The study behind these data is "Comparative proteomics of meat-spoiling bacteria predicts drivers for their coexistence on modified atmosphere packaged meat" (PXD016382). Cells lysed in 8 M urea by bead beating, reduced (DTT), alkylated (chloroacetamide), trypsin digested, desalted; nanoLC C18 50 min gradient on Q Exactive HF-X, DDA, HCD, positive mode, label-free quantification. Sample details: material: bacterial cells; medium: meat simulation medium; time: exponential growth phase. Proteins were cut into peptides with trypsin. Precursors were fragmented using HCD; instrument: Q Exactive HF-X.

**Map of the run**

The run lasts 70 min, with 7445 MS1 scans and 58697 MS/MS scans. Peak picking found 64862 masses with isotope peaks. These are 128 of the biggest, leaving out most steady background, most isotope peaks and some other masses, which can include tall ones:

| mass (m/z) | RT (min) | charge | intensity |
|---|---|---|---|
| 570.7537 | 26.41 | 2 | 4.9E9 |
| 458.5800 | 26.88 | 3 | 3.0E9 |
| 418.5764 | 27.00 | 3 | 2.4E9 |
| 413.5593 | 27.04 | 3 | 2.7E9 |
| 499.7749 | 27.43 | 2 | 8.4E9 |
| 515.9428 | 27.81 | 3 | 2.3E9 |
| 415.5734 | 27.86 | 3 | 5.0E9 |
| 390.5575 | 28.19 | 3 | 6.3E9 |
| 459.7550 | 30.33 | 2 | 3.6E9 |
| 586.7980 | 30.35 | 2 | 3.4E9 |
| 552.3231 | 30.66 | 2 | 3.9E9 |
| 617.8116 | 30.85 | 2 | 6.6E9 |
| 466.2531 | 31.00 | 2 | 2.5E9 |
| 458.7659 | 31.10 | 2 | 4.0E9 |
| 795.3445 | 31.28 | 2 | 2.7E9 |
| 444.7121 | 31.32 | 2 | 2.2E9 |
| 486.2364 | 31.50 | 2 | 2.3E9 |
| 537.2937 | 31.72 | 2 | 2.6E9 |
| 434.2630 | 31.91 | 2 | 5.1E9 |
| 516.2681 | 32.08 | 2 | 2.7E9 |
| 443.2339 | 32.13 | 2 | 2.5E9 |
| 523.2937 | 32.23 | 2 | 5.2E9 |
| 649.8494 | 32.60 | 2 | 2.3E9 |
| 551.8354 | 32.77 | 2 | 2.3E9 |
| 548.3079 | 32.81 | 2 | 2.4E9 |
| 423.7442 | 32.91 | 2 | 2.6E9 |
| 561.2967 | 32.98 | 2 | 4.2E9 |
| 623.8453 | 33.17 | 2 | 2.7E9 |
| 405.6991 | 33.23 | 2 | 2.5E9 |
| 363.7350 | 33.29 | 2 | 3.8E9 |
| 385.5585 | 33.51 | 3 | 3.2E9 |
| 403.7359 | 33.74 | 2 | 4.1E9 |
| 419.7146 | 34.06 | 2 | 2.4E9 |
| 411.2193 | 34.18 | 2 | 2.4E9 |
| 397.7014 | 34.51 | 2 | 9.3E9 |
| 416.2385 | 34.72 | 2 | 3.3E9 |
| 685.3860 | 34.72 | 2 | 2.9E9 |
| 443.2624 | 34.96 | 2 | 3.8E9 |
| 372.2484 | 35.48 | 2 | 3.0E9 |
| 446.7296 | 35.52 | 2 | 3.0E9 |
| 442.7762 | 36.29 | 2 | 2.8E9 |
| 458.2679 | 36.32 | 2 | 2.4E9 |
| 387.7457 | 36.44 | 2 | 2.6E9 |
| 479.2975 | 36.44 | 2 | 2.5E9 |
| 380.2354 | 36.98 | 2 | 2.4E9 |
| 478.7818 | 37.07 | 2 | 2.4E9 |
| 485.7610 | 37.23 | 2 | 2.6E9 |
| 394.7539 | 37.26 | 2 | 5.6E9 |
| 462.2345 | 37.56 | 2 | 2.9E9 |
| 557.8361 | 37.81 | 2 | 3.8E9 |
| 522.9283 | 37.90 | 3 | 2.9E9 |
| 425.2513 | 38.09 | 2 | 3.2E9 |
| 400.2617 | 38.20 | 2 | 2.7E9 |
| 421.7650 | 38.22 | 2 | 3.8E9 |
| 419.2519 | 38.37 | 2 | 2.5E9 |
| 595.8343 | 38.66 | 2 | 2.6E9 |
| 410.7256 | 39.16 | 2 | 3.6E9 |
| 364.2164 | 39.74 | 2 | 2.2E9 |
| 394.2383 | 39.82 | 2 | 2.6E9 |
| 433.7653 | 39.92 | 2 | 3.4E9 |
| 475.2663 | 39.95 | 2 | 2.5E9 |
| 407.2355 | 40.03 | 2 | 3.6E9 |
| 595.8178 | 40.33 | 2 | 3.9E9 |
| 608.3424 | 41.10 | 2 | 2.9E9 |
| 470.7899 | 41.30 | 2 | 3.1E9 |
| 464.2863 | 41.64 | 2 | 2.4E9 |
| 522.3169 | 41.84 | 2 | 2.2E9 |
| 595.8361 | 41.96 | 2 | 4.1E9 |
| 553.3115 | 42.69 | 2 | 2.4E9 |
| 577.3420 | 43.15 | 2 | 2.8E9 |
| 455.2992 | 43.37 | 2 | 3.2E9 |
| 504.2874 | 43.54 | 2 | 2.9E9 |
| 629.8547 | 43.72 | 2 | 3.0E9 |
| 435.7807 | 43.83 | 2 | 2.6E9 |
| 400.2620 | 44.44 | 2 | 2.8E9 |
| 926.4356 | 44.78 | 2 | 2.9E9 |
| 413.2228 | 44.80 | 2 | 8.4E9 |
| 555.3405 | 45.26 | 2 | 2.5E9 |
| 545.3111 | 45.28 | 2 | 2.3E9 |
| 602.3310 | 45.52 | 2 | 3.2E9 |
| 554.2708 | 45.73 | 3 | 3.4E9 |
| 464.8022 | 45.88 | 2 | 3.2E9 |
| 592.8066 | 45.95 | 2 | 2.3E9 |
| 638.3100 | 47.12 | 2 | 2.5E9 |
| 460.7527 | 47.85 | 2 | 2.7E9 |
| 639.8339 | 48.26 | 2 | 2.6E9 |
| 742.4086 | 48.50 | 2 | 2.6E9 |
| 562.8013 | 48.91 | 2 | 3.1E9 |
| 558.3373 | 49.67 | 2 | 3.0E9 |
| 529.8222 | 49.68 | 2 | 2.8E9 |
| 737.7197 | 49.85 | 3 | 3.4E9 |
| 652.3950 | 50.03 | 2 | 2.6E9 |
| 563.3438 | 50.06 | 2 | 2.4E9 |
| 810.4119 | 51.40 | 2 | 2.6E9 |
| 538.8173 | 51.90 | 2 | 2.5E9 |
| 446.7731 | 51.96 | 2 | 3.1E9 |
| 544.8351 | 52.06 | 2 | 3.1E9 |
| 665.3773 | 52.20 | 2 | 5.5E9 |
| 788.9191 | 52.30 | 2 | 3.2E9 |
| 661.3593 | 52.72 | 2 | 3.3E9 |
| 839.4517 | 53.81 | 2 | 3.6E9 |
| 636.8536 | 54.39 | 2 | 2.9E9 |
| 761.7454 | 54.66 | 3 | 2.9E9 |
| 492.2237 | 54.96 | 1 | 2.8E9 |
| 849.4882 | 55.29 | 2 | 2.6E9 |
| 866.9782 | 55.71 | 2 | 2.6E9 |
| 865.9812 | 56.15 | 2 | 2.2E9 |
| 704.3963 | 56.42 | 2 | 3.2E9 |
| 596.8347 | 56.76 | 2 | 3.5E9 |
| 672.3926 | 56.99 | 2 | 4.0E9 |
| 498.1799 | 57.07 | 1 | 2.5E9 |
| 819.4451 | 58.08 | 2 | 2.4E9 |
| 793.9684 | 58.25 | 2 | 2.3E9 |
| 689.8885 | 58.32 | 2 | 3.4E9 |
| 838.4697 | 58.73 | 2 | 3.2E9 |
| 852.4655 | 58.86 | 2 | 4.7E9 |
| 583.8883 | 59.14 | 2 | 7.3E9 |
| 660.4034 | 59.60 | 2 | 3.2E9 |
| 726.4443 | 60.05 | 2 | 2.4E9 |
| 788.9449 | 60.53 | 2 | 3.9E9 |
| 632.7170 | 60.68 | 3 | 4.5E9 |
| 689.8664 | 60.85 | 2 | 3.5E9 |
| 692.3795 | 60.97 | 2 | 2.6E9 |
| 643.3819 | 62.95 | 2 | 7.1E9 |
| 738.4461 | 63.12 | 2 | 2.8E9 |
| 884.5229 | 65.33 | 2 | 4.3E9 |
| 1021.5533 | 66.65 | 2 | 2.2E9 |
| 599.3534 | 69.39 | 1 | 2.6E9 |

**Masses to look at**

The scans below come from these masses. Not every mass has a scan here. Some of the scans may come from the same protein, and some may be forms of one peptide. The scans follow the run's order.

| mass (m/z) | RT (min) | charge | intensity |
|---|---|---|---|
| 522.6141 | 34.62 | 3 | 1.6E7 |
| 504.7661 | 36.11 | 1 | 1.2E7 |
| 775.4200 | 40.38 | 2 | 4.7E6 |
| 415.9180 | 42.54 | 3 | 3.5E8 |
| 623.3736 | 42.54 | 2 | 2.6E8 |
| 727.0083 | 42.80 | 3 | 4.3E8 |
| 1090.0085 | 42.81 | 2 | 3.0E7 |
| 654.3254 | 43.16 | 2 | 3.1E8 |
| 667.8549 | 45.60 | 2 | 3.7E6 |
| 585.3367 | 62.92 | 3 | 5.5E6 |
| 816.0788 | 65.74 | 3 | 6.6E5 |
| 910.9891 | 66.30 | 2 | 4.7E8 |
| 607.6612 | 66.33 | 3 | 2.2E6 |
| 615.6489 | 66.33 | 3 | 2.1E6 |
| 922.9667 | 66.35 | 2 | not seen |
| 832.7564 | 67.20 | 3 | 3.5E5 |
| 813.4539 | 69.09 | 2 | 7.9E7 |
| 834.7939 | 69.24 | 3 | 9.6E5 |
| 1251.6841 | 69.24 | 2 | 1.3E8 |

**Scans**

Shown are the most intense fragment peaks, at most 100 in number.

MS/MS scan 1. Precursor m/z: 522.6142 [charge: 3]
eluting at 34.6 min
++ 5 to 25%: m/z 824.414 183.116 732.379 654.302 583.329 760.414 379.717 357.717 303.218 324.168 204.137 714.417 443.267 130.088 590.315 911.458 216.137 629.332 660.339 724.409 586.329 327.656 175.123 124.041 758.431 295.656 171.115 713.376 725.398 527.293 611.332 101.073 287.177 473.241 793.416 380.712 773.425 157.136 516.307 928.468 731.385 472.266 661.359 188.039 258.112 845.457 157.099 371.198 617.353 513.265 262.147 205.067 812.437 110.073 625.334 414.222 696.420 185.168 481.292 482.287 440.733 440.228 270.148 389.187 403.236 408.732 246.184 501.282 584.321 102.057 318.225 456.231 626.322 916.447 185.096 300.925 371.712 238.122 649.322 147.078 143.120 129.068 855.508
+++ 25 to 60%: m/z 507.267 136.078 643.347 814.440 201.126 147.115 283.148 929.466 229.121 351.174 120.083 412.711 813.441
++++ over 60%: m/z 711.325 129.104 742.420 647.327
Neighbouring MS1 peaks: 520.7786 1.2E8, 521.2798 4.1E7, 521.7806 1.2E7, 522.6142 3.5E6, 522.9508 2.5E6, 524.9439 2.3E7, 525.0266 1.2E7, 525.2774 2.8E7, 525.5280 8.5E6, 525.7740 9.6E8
Candidate peptides:
* SKQEIGVIGM(+15.99)GVM(+15.99)GK (99%)
From: 6-phosphogluconate dehydrogenase, decarboxylating (gndA, A0A1D2LDY5)
Peak annotations: 101.073 = immonium Q, 102.057 = immonium E, 129.104 = y1-18, 130.088 = y1-17, 147.115 = y1, 204.137 = y2, 216.137 = b2, 287.177 = y3-64, 295.656 = y6-64^2, 327.656 = y6^2, 351.174 = y3, 371.198 = int. QEI, 371.712 = b7^2, 380.712 = y8-64^2, 412.711 = y8^2, 443.267 = y5-64, 473.241 = b4, 501.282 = p-64^3, 507.267 = y5, 586.329 = b5, 625.334 = b6-18, 626.322 = b6-17, 643.347 = b6, 647.327 = y7-64, 654.302 = y6, 711.325 = y7, 724.409 = b7-18, 725.398 = b7-17, 731.385 = y14-17^2, 742.420 = b7, 760.414 = y8-64, 824.414 = y8, 855.508 = b8

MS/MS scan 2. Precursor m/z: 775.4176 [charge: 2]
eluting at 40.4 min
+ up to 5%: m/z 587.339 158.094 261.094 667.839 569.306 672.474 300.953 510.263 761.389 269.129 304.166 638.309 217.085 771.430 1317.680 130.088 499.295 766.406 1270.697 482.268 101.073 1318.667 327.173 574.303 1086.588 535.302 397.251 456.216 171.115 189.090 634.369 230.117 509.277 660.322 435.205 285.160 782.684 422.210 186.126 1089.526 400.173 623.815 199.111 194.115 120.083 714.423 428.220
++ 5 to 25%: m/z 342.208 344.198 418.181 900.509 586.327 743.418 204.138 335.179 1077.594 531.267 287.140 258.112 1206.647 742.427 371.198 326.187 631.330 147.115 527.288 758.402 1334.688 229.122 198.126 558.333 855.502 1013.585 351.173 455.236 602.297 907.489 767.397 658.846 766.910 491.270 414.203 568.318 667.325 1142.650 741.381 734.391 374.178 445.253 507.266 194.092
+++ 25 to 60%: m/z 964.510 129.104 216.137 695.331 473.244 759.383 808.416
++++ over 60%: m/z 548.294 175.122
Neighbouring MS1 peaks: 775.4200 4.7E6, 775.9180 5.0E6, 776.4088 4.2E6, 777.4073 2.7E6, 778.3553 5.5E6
Compared with scan 1, this peptide measures about 16.00 Da lighter. The peaks in common include that scan's b2, b4, b5, b7, b8, y1 and y2. Moved by the same mass: scan 1's y3 to 335.179, y5 to 491.270, y6 to 638.309, y7 to 695.331, y8 to 808.416.
Candidate peptides:
* SKQEIGVIGM(+15.99)GVMGK (75%)
* SKQEIGVIGMGVM(+15.99)GK (20%)
The peaks do not settle the modification site.
From: 6-phosphogluconate dehydrogenase, decarboxylating (gndA, A0A1D2LDY5)
Peak annotations for the leading candidate: 101.073 = immonium Q, 129.104 = y1-18, 130.088 = y1-17, 147.115 = y1, 186.126 = y2-18, 198.126 = b2-18, 199.111 = b2-17, 204.138 = y2, 216.137 = b2, 326.187 = b3-18, 327.173 = b3-17, 335.179 = y3, 344.198 = b3, 371.198 = int. QEI, 428.220 = int. QEIG, 455.236 = b4-18, 456.216 = b4-17, 473.244 = b4, 491.270 = y5, 499.295 = int. KQEI, 558.333 = a5, 568.318 = b5-18, 569.306 = b5-17, 586.327 = b5, 631.330 = y7-64, 638.309 = y6, 658.846 = y13-18^2, 695.331 = y7, 714.423 = a7, 742.427 = b7, 743.418 = p-64^2, 766.406 = p-18^2, 766.910 = p-17^2, 808.416 = y8, 855.502 = b8, 900.509 = y10-64, 907.489 = y9, 964.510 = y10, 1077.594 = y11, 1206.647 = y12, 1270.697 = y13-64, 1317.680 = y13-17, 1334.688 = y13

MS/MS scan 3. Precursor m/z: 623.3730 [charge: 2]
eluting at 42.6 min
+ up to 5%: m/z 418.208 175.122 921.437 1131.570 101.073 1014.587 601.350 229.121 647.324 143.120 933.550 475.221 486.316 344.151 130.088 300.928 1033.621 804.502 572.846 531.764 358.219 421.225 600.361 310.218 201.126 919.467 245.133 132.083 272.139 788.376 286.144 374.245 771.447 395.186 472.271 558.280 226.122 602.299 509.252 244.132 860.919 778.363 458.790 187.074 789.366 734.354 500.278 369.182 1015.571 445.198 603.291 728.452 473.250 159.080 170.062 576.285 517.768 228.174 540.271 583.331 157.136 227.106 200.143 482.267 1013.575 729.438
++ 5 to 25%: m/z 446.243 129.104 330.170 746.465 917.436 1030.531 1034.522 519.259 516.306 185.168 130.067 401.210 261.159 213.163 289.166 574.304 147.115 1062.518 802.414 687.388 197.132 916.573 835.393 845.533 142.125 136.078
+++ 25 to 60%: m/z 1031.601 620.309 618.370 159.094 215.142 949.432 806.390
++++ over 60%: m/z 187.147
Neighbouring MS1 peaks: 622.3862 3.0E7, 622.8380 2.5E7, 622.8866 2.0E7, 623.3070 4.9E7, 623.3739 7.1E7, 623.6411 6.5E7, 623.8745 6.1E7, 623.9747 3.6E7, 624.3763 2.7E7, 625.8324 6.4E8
Candidate peptides:
* TIDAVKPFLNK (99%)
From: 6-phosphogluconate dehydrogenase, decarboxylating (gndA, A0A1D2LDY5)
Peak annotations: 129.104 = y1-18, 130.088 = y1-17, 147.115 = y1, 159.080 = int. DA-28, 187.074 = int. DA, 187.147 = a2, 197.132 = b2-18, 201.126 = int. ID-28, 215.142 = b2, 228.174 = int. VK, 229.121 = int. ID, 244.132 = y2-17, 245.133 = int. PF, 261.159 = y2, 286.144 = int. DAV, 330.170 = b3, 358.219 = int. PFL, 374.245 = y3, 401.210 = b4, 458.790 = y8^2, 482.267 = b5-18, 486.316 = int. KPFL, 500.278 = b5, 516.306 = y9^2, 572.846 = y10^2, 618.370 = y5, 729.438 = y6-17, 746.465 = y6, 845.533 = y7, 916.573 = y8, 1031.601 = y9
Probably mixed in: YTRPEMGNIWTTENR, 3+, precursor 623.31. Ions: 175.122 = y1, 289.166 = y2, 418.208 = y3, 421.225 = b3, 519.259 = y4, 620.309 = y5, 647.324 = b5, 778.363 = b6, 806.390 = y6, 835.393 = b7, 949.432 = b8, 1062.518 = b9

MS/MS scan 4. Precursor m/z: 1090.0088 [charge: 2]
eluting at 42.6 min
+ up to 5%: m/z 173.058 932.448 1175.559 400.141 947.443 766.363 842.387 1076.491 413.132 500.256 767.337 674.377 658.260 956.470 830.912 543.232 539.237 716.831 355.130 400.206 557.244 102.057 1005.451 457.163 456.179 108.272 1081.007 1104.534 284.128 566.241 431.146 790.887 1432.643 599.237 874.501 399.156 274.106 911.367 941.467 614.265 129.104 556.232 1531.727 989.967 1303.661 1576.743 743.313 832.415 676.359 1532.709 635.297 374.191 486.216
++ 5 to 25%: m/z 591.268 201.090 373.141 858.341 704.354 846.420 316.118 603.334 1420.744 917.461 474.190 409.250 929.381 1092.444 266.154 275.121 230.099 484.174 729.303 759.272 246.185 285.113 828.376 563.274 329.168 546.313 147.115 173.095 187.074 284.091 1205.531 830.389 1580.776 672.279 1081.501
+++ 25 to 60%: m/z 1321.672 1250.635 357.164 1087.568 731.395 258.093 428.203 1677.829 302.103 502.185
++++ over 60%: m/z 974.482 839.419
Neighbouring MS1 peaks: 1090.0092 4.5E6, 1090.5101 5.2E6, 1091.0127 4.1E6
Candidate peptides:
* AEDGEPC(+57.02)VAYIGADGAGHYVK (99%)
From: 6-phosphogluconate dehydrogenase, decarboxylating (gndA, A0A1D2LDY5)
Peak annotations: 102.057 = immonium E, 129.104 = y1-18, 147.115 = y1, 173.058 = int. DG, 173.095 = a2, 187.074 = int. GE, 201.090 = b2, 230.099 = int. PC(+57.02)-28, 246.185 = y2, 258.093 = int. PC(+57.02), 284.091 = int. EDG-18, 284.128 = int. GEP, 302.103 = int. EDG, 316.118 = b3, 355.130 = b4-18, 357.164 = int. PC(+57.02)V, 373.141 = b4, 399.156 = int. DGEP, 400.206 = int. HYV, 409.250 = y3, 428.203 = int. PC(+57.02)VA, 431.146 = int. EDGE, 474.190 = a5, 484.174 = b5-18, 502.185 = b5, 546.313 = y4, 591.268 = int. PC(+57.02)VAY, 599.237 = b6, 603.334 = y5, 674.377 = y6, 704.354 = int. PC(+57.02)VAYI, 731.395 = y7, 759.272 = b7, 790.887 = y15^2, 830.912 = y16-17^2, 839.419 = y16^2, 846.420 = y8, 858.341 = b8, 911.367 = b9-18, 917.461 = y9, 929.381 = b9, 932.448 = y18^2, 956.470 = y10-18, 974.482 = y10, 989.967 = y19^2, 1081.007 = p-18^2, 1081.501 = p-17^2, 1087.568 = y11, 1092.444 = b10, 1205.531 = b11, 1250.635 = y12, 1303.661 = y13-18, 1321.672 = y13, 1420.744 = y14, 1580.776 = y15, 1677.829 = y16

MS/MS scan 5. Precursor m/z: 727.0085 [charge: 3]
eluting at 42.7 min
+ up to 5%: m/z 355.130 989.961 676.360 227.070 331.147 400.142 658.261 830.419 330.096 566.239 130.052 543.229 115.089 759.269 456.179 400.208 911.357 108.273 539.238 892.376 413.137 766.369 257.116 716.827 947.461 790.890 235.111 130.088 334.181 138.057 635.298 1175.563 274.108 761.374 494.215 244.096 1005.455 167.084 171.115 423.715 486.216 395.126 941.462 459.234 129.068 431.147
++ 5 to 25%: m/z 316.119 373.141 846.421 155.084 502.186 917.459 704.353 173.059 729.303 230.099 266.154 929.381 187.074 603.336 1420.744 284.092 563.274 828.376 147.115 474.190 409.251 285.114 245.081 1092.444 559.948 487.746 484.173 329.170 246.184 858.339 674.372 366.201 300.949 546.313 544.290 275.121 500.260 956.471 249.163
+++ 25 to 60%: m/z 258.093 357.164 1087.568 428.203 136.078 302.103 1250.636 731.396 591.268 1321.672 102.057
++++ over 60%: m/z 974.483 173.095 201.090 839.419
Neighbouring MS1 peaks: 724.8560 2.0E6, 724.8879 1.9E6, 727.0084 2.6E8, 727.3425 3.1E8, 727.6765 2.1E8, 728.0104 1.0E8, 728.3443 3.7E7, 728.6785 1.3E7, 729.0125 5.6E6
The same neutral mass as scan 4, at another charge and at about the same time. Shared peaks include that scan's y10, y11, y12, y13, y14, y15^2, y16^2 and y19^2.
Candidate peptides:
* AEDGEPC(+57.02)VAYIGADGAGHYVK (99%)
From: 6-phosphogluconate dehydrogenase, decarboxylating (gndA, A0A1D2LDY5)
Peak annotations: 102.057 = immonium E, 129.068 = int. GA, 130.088 = y1-17, 136.078 = immonium Y, 147.115 = y1, 171.115 = int. VA, 173.059 = int. DG, 173.095 = a2, 187.074 = int. GE, 201.090 = b2, 227.070 = int. ED-18, 230.099 = int. PC(+57.02)-28, 235.111 = int. AY, 244.096 = int. GAD, 245.081 = int. ED, 246.184 = y2, 258.093 = int. PC(+57.02), 284.092 = int. EDG-18, 302.103 = int. EDG, 316.119 = b3, 331.147 = int. C(+57.02)VA, 334.181 = int. VAY, 355.130 = b4-18, 357.164 = int. PC(+57.02)V, 366.201 = y7^2, 373.141 = b4, 409.251 = y3, 423.715 = y8^2, 428.203 = int. PC(+57.02)VA, 431.147 = int. EDGE, 459.234 = y9^2, 474.190 = a5, 484.173 = b5-18, 487.746 = y10^2, 494.215 = int. C(+57.02)VAY, 502.186 = b5, 544.290 = y11^2, 546.313 = y4, 591.268 = int. PC(+57.02)VAY, 603.336 = y5, 674.372 = y6, 704.353 = int. PC(+57.02)VAYI, 731.396 = y7, 759.269 = b7, 790.890 = y15^2, 830.419 = y16-18^2, 839.419 = y16^2, 846.421 = y8, 858.339 = b8, 917.459 = y9, 929.381 = b9, 956.471 = y10-18, 974.483 = y10, 989.961 = y19^2, 1087.568 = y11, 1092.444 = b10, 1250.636 = y12, 1321.672 = y13, 1420.744 = y14

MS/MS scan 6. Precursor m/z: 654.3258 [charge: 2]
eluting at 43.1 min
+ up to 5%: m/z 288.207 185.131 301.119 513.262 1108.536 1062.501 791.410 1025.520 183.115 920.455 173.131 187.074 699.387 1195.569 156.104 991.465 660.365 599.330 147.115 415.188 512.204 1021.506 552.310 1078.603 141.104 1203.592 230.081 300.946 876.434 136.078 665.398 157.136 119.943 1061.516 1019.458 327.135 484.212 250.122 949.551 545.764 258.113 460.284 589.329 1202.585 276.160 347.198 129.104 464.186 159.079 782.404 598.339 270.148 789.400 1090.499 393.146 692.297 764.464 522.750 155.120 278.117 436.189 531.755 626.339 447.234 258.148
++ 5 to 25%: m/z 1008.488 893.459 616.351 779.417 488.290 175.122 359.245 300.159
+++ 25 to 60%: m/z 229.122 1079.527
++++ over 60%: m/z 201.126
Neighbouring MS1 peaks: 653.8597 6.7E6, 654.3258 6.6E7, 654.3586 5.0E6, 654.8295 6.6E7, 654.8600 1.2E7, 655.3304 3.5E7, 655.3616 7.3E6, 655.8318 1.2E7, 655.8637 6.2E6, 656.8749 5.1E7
Candidate peptides:
* DIADNYQEALR (99%)
From: 6-phosphogluconate dehydrogenase, decarboxylating (gndA, A0A1D2LDY5)
Peak annotations: 136.078 = immonium Y, 157.136 = int. IA-28, 159.079 = int. AD-28, 175.122 = y1, 185.131 = int. IA, 187.074 = int. AD, 201.126 = a2, 229.122 = b2, 230.081 = int. DN, 250.122 = int. NY-28, 258.113 = int. QE, 278.117 = int. NY, 288.207 = y2, 300.159 = b3, 301.119 = int. ADN, 359.245 = y3, 393.146 = int. DNY, 415.188 = b4, 447.234 = y7^2, 464.186 = int. ADNY, 488.290 = y4, 512.204 = b5-17, 531.755 = y9-17^2, 598.339 = y5-18, 616.351 = y5, 692.297 = b6, 779.417 = y6, 876.434 = y7-17, 893.459 = y7, 991.465 = y8-17, 1008.488 = y8, 1061.516 = y9-18, 1062.501 = y9-17, 1079.527 = y9
Probably mixed in: LSSTEMAELAEK, 2+, precursor 654.83. Ions: 147.115 = y1, 276.160 = y2, 347.198 = y3, 460.284 = y4, 589.329 = y5, 660.365 = y6, 791.410 = y7, 920.455 = y8, 1021.506 = y9, 1108.536 = y10, 1195.569 = y11

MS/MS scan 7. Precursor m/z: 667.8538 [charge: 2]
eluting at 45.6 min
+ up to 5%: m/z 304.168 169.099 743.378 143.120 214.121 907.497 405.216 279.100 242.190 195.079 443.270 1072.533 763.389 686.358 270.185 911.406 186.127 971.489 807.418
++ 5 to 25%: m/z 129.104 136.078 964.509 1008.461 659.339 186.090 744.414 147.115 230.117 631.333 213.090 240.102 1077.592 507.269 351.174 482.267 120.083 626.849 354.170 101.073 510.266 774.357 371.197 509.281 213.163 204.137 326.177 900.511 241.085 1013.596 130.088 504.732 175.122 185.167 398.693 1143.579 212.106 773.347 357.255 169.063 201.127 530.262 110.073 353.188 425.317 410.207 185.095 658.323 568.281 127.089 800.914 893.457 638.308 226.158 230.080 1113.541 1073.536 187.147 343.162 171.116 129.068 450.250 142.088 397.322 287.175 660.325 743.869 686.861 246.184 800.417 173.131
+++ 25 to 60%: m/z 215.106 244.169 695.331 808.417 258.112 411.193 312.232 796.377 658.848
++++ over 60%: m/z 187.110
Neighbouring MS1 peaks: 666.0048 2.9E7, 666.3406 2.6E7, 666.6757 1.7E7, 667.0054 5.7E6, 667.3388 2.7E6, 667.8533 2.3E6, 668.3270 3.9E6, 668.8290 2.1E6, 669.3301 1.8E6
Relative to scan 1, the neutral mass is about 231.13 Da lighter. The peaks in common include scan 1's y1, y2, y3 and y5.
Candidate peptides:
* QEIGVIGMGVM(+15.99)GK (99%)
From: 6-phosphogluconate dehydrogenase, decarboxylating (gndA, A0A1D2LDY5)
Peak annotations: 101.073 = a1, 129.104 = y1-18, 130.088 = y1-17, 143.120 = int. IG-28, 147.115 = y1, 171.116 = int. IG, 185.167 = int. VI-28, 186.127 = y2-18, 187.110 = y2-17, 204.137 = y2, 213.163 = int. VI, 230.117 = a2, 240.102 = b2-18, 241.085 = b2-17, 258.112 = b2, 270.185 = int. IGV, 287.175 = y3-64, 351.174 = y3, 353.188 = b3-18, 354.170 = b3-17, 371.197 = b3, 410.207 = b4-18, 411.193 = b4-17, 443.270 = y5-64, 507.269 = y5, 509.281 = b5-18, 510.266 = b5-17, 631.333 = y7-64, 638.308 = y6, 658.848 = p-18^2, 659.339 = p-17^2, 695.331 = y7, 744.414 = y8-64, 808.417 = y8, 900.511 = y10-64, 964.509 = y10, 1013.596 = y11-64, 1077.592 = y11

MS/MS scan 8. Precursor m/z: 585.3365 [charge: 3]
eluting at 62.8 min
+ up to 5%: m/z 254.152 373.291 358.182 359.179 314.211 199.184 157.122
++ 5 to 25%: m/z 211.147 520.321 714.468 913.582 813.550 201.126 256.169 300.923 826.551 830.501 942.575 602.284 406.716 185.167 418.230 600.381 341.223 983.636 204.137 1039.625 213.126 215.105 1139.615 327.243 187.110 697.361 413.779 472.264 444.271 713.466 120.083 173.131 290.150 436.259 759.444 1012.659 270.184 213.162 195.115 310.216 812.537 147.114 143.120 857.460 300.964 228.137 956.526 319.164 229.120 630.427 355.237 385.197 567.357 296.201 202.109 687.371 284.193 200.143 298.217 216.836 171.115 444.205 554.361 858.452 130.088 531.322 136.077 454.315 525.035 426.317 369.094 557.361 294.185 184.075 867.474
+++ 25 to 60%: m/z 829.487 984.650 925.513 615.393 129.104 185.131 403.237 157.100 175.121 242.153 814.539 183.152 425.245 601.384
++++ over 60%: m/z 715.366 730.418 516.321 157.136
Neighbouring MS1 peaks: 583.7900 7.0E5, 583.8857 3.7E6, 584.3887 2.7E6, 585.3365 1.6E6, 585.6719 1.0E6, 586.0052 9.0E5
Candidate peptides:
* KDAETGLPLVDVILDR (99%)
From: 6-phosphogluconate dehydrogenase, decarboxylating (gndA, A0A1D2LDY5)
Peak annotations: 175.121 = y1, 290.150 = y2, 310.216 = int. PLV, 403.237 = y3, 406.716 = b8^2, 425.245 = int. PLVD, 516.321 = y4, 520.321 = y9^2, 602.284 = b6, 615.393 = y5, 697.361 = b7-18, 715.366 = b7, 730.418 = y6, 829.487 = y7, 925.513 = b9, 942.575 = y8, 1039.625 = y9, 1139.615 = b11
Probably mixed in: AIGLVLPSLVGK, 2+, precursor 583.89. Ions: 147.114 = y1, 185.131 = b2, 204.137 = y2, 242.153 = b3, 355.237 = b4, 600.381 = y6, 713.466 = y7, 812.537 = y8

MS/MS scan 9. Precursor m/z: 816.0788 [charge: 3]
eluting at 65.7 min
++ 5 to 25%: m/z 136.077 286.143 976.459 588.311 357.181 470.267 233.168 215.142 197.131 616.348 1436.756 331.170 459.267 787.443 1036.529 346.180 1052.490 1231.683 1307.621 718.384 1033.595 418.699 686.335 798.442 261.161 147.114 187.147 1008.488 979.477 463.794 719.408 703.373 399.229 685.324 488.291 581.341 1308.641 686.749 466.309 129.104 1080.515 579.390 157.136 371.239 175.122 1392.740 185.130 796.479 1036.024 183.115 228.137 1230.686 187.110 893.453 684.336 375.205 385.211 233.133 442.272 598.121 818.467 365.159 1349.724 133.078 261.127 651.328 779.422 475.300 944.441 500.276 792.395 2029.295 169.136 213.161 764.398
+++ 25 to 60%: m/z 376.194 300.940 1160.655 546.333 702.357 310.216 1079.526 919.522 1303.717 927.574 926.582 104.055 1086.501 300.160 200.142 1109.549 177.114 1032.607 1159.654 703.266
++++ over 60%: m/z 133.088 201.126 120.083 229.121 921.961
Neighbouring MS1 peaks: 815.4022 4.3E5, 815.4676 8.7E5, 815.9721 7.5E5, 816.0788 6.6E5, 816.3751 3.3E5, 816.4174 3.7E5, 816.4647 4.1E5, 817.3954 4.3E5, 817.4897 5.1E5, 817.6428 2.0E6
Relative to scan 6, the neutral mass is about 1138.58 Da heavier. The peaks in common include that scan's y1, y4, y5, y6, y7, y8 and y9.
Candidate peptides:
* N(+0.98)LFLDPYFKDIADNYQEALR (95%)
From: 6-phosphogluconate dehydrogenase, decarboxylating (gndA, A0A1D2LDY5)
Peak annotations: 120.083 = immonium F, 136.077 = immonium Y, 175.122 = y1, 201.126 = a2, 229.121 = b2, 300.160 = y5-17^2, 376.194 = b3, 470.267 = y4-18, 488.291 = y4, 616.348 = y5, 684.336 = b11^2, 718.384 = y12^2, 779.422 = y6, 893.453 = y7, 921.961 = y15^2, 979.477 = y16^2, 1008.488 = y8, 1036.024 = y17^2, 1036.529 = y17^2 M+1, 1079.526 = y9, 1109.549 = y18^2, 1307.621 = y11

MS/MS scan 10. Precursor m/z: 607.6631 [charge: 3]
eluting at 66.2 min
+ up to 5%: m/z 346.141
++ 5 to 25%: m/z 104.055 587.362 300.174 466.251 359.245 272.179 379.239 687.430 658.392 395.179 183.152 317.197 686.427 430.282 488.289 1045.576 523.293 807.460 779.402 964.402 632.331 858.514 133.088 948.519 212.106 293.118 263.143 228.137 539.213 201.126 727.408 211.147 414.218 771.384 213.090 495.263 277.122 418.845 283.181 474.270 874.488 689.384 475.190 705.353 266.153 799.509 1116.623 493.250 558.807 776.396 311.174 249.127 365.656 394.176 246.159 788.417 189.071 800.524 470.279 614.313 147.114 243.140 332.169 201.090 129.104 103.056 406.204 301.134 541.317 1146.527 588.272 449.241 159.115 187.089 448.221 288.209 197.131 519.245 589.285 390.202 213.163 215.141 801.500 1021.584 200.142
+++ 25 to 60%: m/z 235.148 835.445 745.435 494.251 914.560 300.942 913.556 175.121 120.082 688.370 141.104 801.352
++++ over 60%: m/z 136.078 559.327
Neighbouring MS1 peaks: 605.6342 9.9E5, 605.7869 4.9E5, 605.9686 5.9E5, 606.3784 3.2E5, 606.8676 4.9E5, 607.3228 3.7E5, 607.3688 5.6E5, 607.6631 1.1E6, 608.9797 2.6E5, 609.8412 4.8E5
Candidate peptides:
* EAYELVAPIFEEIAAR (99%)
From: 6-phosphogluconate dehydrogenase, decarboxylating (gndA, A0A1D2LDY5)
Peak annotations: 120.082 = immonium F, 136.078 = immonium Y, 175.121 = y1, 201.090 = b2, 246.159 = y2, 300.174 = y3-17, 317.197 = y3, 346.141 = b3-18, 406.204 = int. YEL, 430.282 = y4, 466.251 = y8-17^2, 475.190 = b4-18, 523.293 = y9^2, 541.317 = y5-18, 558.807 = y10^2, 559.327 = y5, 588.272 = b5-18, 688.370 = y6, 705.353 = b6, 776.396 = b7, 835.445 = y7, 948.519 = y8, 1045.576 = y9, 1116.623 = y10

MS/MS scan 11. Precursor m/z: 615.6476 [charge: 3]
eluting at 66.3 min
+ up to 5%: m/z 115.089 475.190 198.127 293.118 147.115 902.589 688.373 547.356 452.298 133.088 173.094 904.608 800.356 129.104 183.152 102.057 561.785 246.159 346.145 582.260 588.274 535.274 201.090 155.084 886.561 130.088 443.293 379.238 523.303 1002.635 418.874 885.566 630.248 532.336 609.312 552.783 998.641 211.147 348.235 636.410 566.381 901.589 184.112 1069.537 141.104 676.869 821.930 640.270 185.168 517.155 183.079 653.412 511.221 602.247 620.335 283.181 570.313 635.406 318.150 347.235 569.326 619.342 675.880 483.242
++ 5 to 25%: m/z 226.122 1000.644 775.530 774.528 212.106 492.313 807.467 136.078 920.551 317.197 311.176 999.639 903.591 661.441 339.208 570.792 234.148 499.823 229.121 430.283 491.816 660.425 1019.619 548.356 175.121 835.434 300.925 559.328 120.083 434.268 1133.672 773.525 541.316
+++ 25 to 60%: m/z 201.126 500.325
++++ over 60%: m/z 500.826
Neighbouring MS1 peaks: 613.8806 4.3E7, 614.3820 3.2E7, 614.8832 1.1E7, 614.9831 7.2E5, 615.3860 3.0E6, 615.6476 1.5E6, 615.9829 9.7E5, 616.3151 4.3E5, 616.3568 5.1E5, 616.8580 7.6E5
Candidate peptides: no confident match

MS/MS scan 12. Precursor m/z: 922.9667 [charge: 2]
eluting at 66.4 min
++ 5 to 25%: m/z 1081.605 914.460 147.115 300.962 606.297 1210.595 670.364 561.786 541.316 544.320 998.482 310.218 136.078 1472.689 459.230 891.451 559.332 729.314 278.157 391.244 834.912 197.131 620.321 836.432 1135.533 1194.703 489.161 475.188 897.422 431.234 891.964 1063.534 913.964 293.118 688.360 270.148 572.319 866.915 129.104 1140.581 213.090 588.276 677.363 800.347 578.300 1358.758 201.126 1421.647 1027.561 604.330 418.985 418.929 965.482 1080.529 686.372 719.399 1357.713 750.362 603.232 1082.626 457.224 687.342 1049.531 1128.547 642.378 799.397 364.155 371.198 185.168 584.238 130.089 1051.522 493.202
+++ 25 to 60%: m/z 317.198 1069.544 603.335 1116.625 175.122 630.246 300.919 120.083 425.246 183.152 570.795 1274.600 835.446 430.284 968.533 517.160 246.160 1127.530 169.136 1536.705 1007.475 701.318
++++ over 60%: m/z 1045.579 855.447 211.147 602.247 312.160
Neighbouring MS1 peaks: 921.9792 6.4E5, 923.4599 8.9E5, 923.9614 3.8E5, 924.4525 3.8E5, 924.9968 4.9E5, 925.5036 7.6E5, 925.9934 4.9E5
Compared with scan 10, this peptide measures about 23.95 Da heavier. Shared peaks include scan 10's y2, y3, y4, y5, y6, y7, y9 and y10. Moved by the same mass: scan 10's b6 to 729.314, b7 to 800.347.
Candidate peptides:
* EAYELVAPIFEEIAAR + an aluminium ion in place of three protons (+23.958 Da) (site open) (90%)
From: 6-phosphogluconate dehydrogenase, decarboxylating (gndA, A0A1D2LDY5)
Peak annotations: 120.083 = immonium F, 136.078 = immonium Y, 175.122 = y1, 246.160 = y2, 317.198 = y3, 364.155 = b3, 430.284 = y4, 489.161 = a4, 517.160 = b4, 541.316 = y5-18, 559.332 = y5, 602.247 = a5, 630.246 = b5, 670.364 = y6-18, 688.360 = y6, 701.318 = a6, 729.314 = b6, 800.347 = b7, 835.446 = y7, 897.422 = b8, 913.964 = p-18^2, 914.460 = p-17^2, 1027.561 = y9-18, 1045.579 = y9, 1116.625 = y10

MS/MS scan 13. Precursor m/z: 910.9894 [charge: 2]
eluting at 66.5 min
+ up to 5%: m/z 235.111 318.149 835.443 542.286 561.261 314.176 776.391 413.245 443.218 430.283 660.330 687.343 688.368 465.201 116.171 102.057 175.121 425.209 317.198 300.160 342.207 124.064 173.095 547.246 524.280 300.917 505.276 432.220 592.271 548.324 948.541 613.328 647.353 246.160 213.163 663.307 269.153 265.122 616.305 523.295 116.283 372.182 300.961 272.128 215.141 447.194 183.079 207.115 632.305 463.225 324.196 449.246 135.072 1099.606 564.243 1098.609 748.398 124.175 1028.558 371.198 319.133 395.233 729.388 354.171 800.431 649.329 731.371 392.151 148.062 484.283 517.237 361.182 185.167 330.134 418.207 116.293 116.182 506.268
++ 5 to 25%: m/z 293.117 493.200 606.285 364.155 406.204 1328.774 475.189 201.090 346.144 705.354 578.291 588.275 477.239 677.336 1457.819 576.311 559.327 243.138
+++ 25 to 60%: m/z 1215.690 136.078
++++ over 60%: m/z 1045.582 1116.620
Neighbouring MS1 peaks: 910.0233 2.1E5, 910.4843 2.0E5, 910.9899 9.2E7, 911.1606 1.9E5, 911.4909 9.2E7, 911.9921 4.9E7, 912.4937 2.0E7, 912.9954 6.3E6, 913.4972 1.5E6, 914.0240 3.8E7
Same neutral mass as scan 10, in a different charge state and at about the same time. Recurring here: scan 10's y3, y4, y5, y6, y7, y9, y9^2 and y10.
Candidate peptides:
* EAYELVAPIFEEIAAR (99%)
From: 6-phosphogluconate dehydrogenase, decarboxylating (gndA, A0A1D2LDY5)
Peak annotations: 102.057 = a1, 136.078 = immonium Y, 173.095 = a2, 175.121 = y1, 183.079 = b2-18, 185.167 = int. LV-28, 201.090 = b2, 207.115 = int. AY-28, 213.163 = int. LV, 215.141 = int. EL-28, 235.111 = int. AY, 243.138 = int. EL, 246.160 = y2, 265.122 = int. YE-28, 293.117 = int. YE, 314.176 = int. EIA, 317.198 = y3, 324.196 = int. ELV-18, 342.207 = int. ELV, 346.144 = b3-18, 354.171 = int. EEI-18, 364.155 = b3, 372.182 = int. EEI, 406.204 = int. YEL, 413.245 = int. ELVA, 430.283 = y4, 443.218 = int. EEIA, 465.201 = a4, 475.189 = b4-18, 477.239 = int. AYEL, 493.200 = b4, 505.276 = int. YELV, 523.295 = y9^2, 559.327 = y5, 578.291 = a5, 588.275 = b5-18, 606.285 = b5, 616.305 = int. PIFEE, 687.343 = b6-18, 688.368 = y6, 705.354 = b6, 729.388 = int. PIFEEI, 748.398 = a7, 776.391 = b7, 835.443 = y7, 1028.558 = y9-17, 1045.582 = y9, 1098.609 = y10-18, 1099.606 = y10-18 M+1, 1116.620 = y10, 1215.690 = y11, 1328.774 = y12, 1457.819 = y13

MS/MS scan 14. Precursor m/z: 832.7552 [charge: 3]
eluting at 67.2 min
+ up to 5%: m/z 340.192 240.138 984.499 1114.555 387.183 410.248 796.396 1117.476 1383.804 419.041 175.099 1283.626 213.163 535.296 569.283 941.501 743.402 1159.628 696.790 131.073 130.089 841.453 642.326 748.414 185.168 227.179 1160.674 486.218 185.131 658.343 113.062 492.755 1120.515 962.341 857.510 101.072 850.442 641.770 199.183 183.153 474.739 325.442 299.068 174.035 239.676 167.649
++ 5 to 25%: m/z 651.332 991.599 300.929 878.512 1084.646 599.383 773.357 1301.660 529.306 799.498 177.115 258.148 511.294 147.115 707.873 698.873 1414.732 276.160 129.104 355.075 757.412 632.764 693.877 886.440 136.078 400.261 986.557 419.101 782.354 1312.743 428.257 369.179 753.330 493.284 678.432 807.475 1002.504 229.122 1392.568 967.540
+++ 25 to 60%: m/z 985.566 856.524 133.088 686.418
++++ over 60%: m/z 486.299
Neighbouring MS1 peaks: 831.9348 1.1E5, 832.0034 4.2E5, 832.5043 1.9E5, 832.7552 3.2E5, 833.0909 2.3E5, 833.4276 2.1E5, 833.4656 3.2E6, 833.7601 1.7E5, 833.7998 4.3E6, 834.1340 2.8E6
Candidate peptides:
* MVHN(+0.98)GIEYGDM(+15.99)QLIAEAYALLK (80%)
From: 6-phosphogluconate dehydrogenase, decarboxylating (gndA, A0A1D2LDY5), if the peptide is right
Peak annotations: 101.072 = immonium Q, 129.104 = y1-18, 130.089 = y1-17, 136.078 = immonium Y, 147.115 = y1, 632.764 = b11^2, 678.432 = y6, 696.790 = b12^2, 753.330 = b13^2, 782.354 = b7, 807.475 = y7, 878.512 = y8, 991.599 = y9, 1117.476 = b10, 1392.568 = b12

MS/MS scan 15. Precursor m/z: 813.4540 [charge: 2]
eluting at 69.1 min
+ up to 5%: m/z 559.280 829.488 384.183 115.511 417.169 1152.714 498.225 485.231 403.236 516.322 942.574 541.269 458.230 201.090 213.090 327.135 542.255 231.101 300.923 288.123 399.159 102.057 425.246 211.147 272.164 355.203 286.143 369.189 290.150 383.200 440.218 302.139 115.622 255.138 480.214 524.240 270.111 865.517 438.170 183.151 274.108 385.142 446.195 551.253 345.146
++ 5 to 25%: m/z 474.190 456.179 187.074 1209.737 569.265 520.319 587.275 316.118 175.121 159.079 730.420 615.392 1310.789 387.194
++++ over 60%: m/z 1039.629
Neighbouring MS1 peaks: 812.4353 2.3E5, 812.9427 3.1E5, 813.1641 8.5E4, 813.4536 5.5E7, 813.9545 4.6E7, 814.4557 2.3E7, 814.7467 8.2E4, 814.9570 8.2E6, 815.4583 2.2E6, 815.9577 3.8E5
Against scan 8, the neutral mass is about 128.09 Da lighter. Shared peaks include that scan's y3, y4, y5, y6, y7, y8, y9 and y9^2. Moved by the same mass: scan 8's b6 to 474.190 (b5 here), b7 to 587.275 (b6 here).
Candidate peptides:
* DAETGLPLVDVILDR (99%)
From: 6-phosphogluconate dehydrogenase, decarboxylating (gndA, A0A1D2LDY5)
Peak annotations: 102.057 = immonium E, 159.079 = a2, 175.121 = y1, 183.151 = int. LP-28, 187.074 = b2, 201.090 = int. AE, 211.147 = int. LP, 213.090 = int. ET-18, 231.101 = int. ET, 272.164 = int. TGL, 288.123 = a3, 290.150 = y2, 302.139 = int. AET, 316.118 = b3, 399.159 = b4-18, 403.236 = y3, 417.169 = b4, 425.246 = int. PLVD, 446.195 = a5, 456.179 = b5-18, 474.190 = b5, 516.322 = y4, 520.319 = y9^2, 559.280 = a6, 569.265 = b6-18, 587.275 = b6, 615.392 = y5, 730.420 = y6, 829.488 = y7, 942.574 = y8, 1039.629 = y9, 1152.714 = y10, 1209.737 = y11, 1310.789 = y12

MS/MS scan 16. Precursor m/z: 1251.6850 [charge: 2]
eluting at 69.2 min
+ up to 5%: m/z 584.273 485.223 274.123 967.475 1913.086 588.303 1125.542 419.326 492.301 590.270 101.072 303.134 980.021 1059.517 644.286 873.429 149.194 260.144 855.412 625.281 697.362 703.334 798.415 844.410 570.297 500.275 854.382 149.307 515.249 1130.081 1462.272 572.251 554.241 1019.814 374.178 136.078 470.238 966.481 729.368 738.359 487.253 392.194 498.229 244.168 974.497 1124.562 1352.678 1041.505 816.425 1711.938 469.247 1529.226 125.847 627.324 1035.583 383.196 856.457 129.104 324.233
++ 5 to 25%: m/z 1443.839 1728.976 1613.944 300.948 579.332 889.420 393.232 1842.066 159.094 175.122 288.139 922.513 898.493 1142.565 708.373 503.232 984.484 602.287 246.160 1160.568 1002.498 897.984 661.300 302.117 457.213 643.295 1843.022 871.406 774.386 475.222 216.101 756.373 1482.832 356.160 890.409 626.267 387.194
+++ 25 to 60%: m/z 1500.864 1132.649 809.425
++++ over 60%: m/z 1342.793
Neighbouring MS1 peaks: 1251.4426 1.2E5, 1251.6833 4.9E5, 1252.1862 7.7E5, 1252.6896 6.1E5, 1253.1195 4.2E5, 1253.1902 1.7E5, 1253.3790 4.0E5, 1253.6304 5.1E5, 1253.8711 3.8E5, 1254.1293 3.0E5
Candidate peptides:
* WTSQSALDLGTPLPLITESVFAR (98%)
From: 6-phosphogluconate dehydrogenase, decarboxylating (gndA, A0A1D2LDY5)
Peak annotations: 101.072 = immonium Q, 159.094 = immonium W, 175.122 = y1, 216.101 = int. SQ, 246.160 = y2, 260.144 = a2, 288.139 = b2, 303.134 = int. SQS, 324.233 = int. LPL, 387.194 = int. SALD, 393.232 = y3, 485.223 = b4-18, 492.301 = y4, 503.232 = b4, 572.251 = b5-18, 579.332 = y5, 590.270 = b5, 643.295 = b6-18, 644.286 = b6-17, 661.300 = b6, 708.373 = y6, 756.373 = b7-18, 774.386 = b7, 809.425 = y7, 871.406 = b8-18, 889.420 = b8, 922.513 = y8, 984.484 = b9-18, 1002.498 = b9, 1035.583 = y9, 1041.505 = b10-18, 1059.517 = b10, 1132.649 = y10, 1142.565 = b11-18, 1160.568 = b11, 1342.793 = y12, 1352.678 = b13-18, 1443.839 = y13, 1482.832 = y14-18, 1500.864 = y14, 1613.944 = y15, 1711.938 = y16-17, 1728.976 = y16, 1842.066 = y17, 1913.086 = y18

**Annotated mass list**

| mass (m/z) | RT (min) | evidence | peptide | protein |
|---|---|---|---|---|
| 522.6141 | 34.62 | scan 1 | SKQEIGVIGM(+15.99)GVM(+15.99)GK | gndA |
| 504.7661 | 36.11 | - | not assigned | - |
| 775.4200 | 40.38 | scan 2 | SKQEIGVIGM(+15.99)GVMGK (site uncertain) | gndA |
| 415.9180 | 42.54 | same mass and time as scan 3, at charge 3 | TIDAVKPFLNK | gndA |
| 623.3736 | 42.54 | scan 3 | TIDAVKPFLNK | gndA |
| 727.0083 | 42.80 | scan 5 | AEDGEPC(+57.02)VAYIGADGAGHYVK | gndA |
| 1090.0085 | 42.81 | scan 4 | AEDGEPC(+57.02)VAYIGADGAGHYVK | gndA |
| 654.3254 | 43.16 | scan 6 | DIADNYQEALR | gndA |
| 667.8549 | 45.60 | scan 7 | QEIGVIGMGVM(+15.99)GK | gndA |
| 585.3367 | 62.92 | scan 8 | KDAETGLPLVDVILDR | gndA |
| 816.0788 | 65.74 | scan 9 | N(+0.98)LFLDPYFKDIADNYQEALR | gndA |
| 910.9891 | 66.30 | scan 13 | EAYELVAPIFEEIAAR | gndA |
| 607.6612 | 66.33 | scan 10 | EAYELVAPIFEEIAAR | gndA |
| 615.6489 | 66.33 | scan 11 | not assigned | - |
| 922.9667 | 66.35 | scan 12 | EAYELVAPIFEEIAAR + an aluminium ion in place of three protons (+23.958 Da) (site open) | gndA |
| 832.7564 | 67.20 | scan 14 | MVHN(+0.98)GIEYGDM(+15.99)QLIAEAYALLK (uncertain) | gndA, if the peptide is right |
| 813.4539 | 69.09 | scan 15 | DAETGLPLVDVILDR | gndA |
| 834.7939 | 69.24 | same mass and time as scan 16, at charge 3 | WTSQSALDLGTPLPLITESVFAR | gndA |
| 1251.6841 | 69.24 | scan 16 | WTSQSALDLGTPLPLITESVFAR | gndA |

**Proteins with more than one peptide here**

- Scans 1, 2, 3, 4, 5, 6, 7, 8, 9, 10, 12, 13, 15 and 16: 10 peptides of 6-phosphogluconate dehydrogenase, decarboxylating (gndA, A0A1D2LDY5). These scans cover residues 2-16, 83-93, 147-183, 242-257, 266-288 and 388-407 of its 471 residues. Scan 14 may belong here too.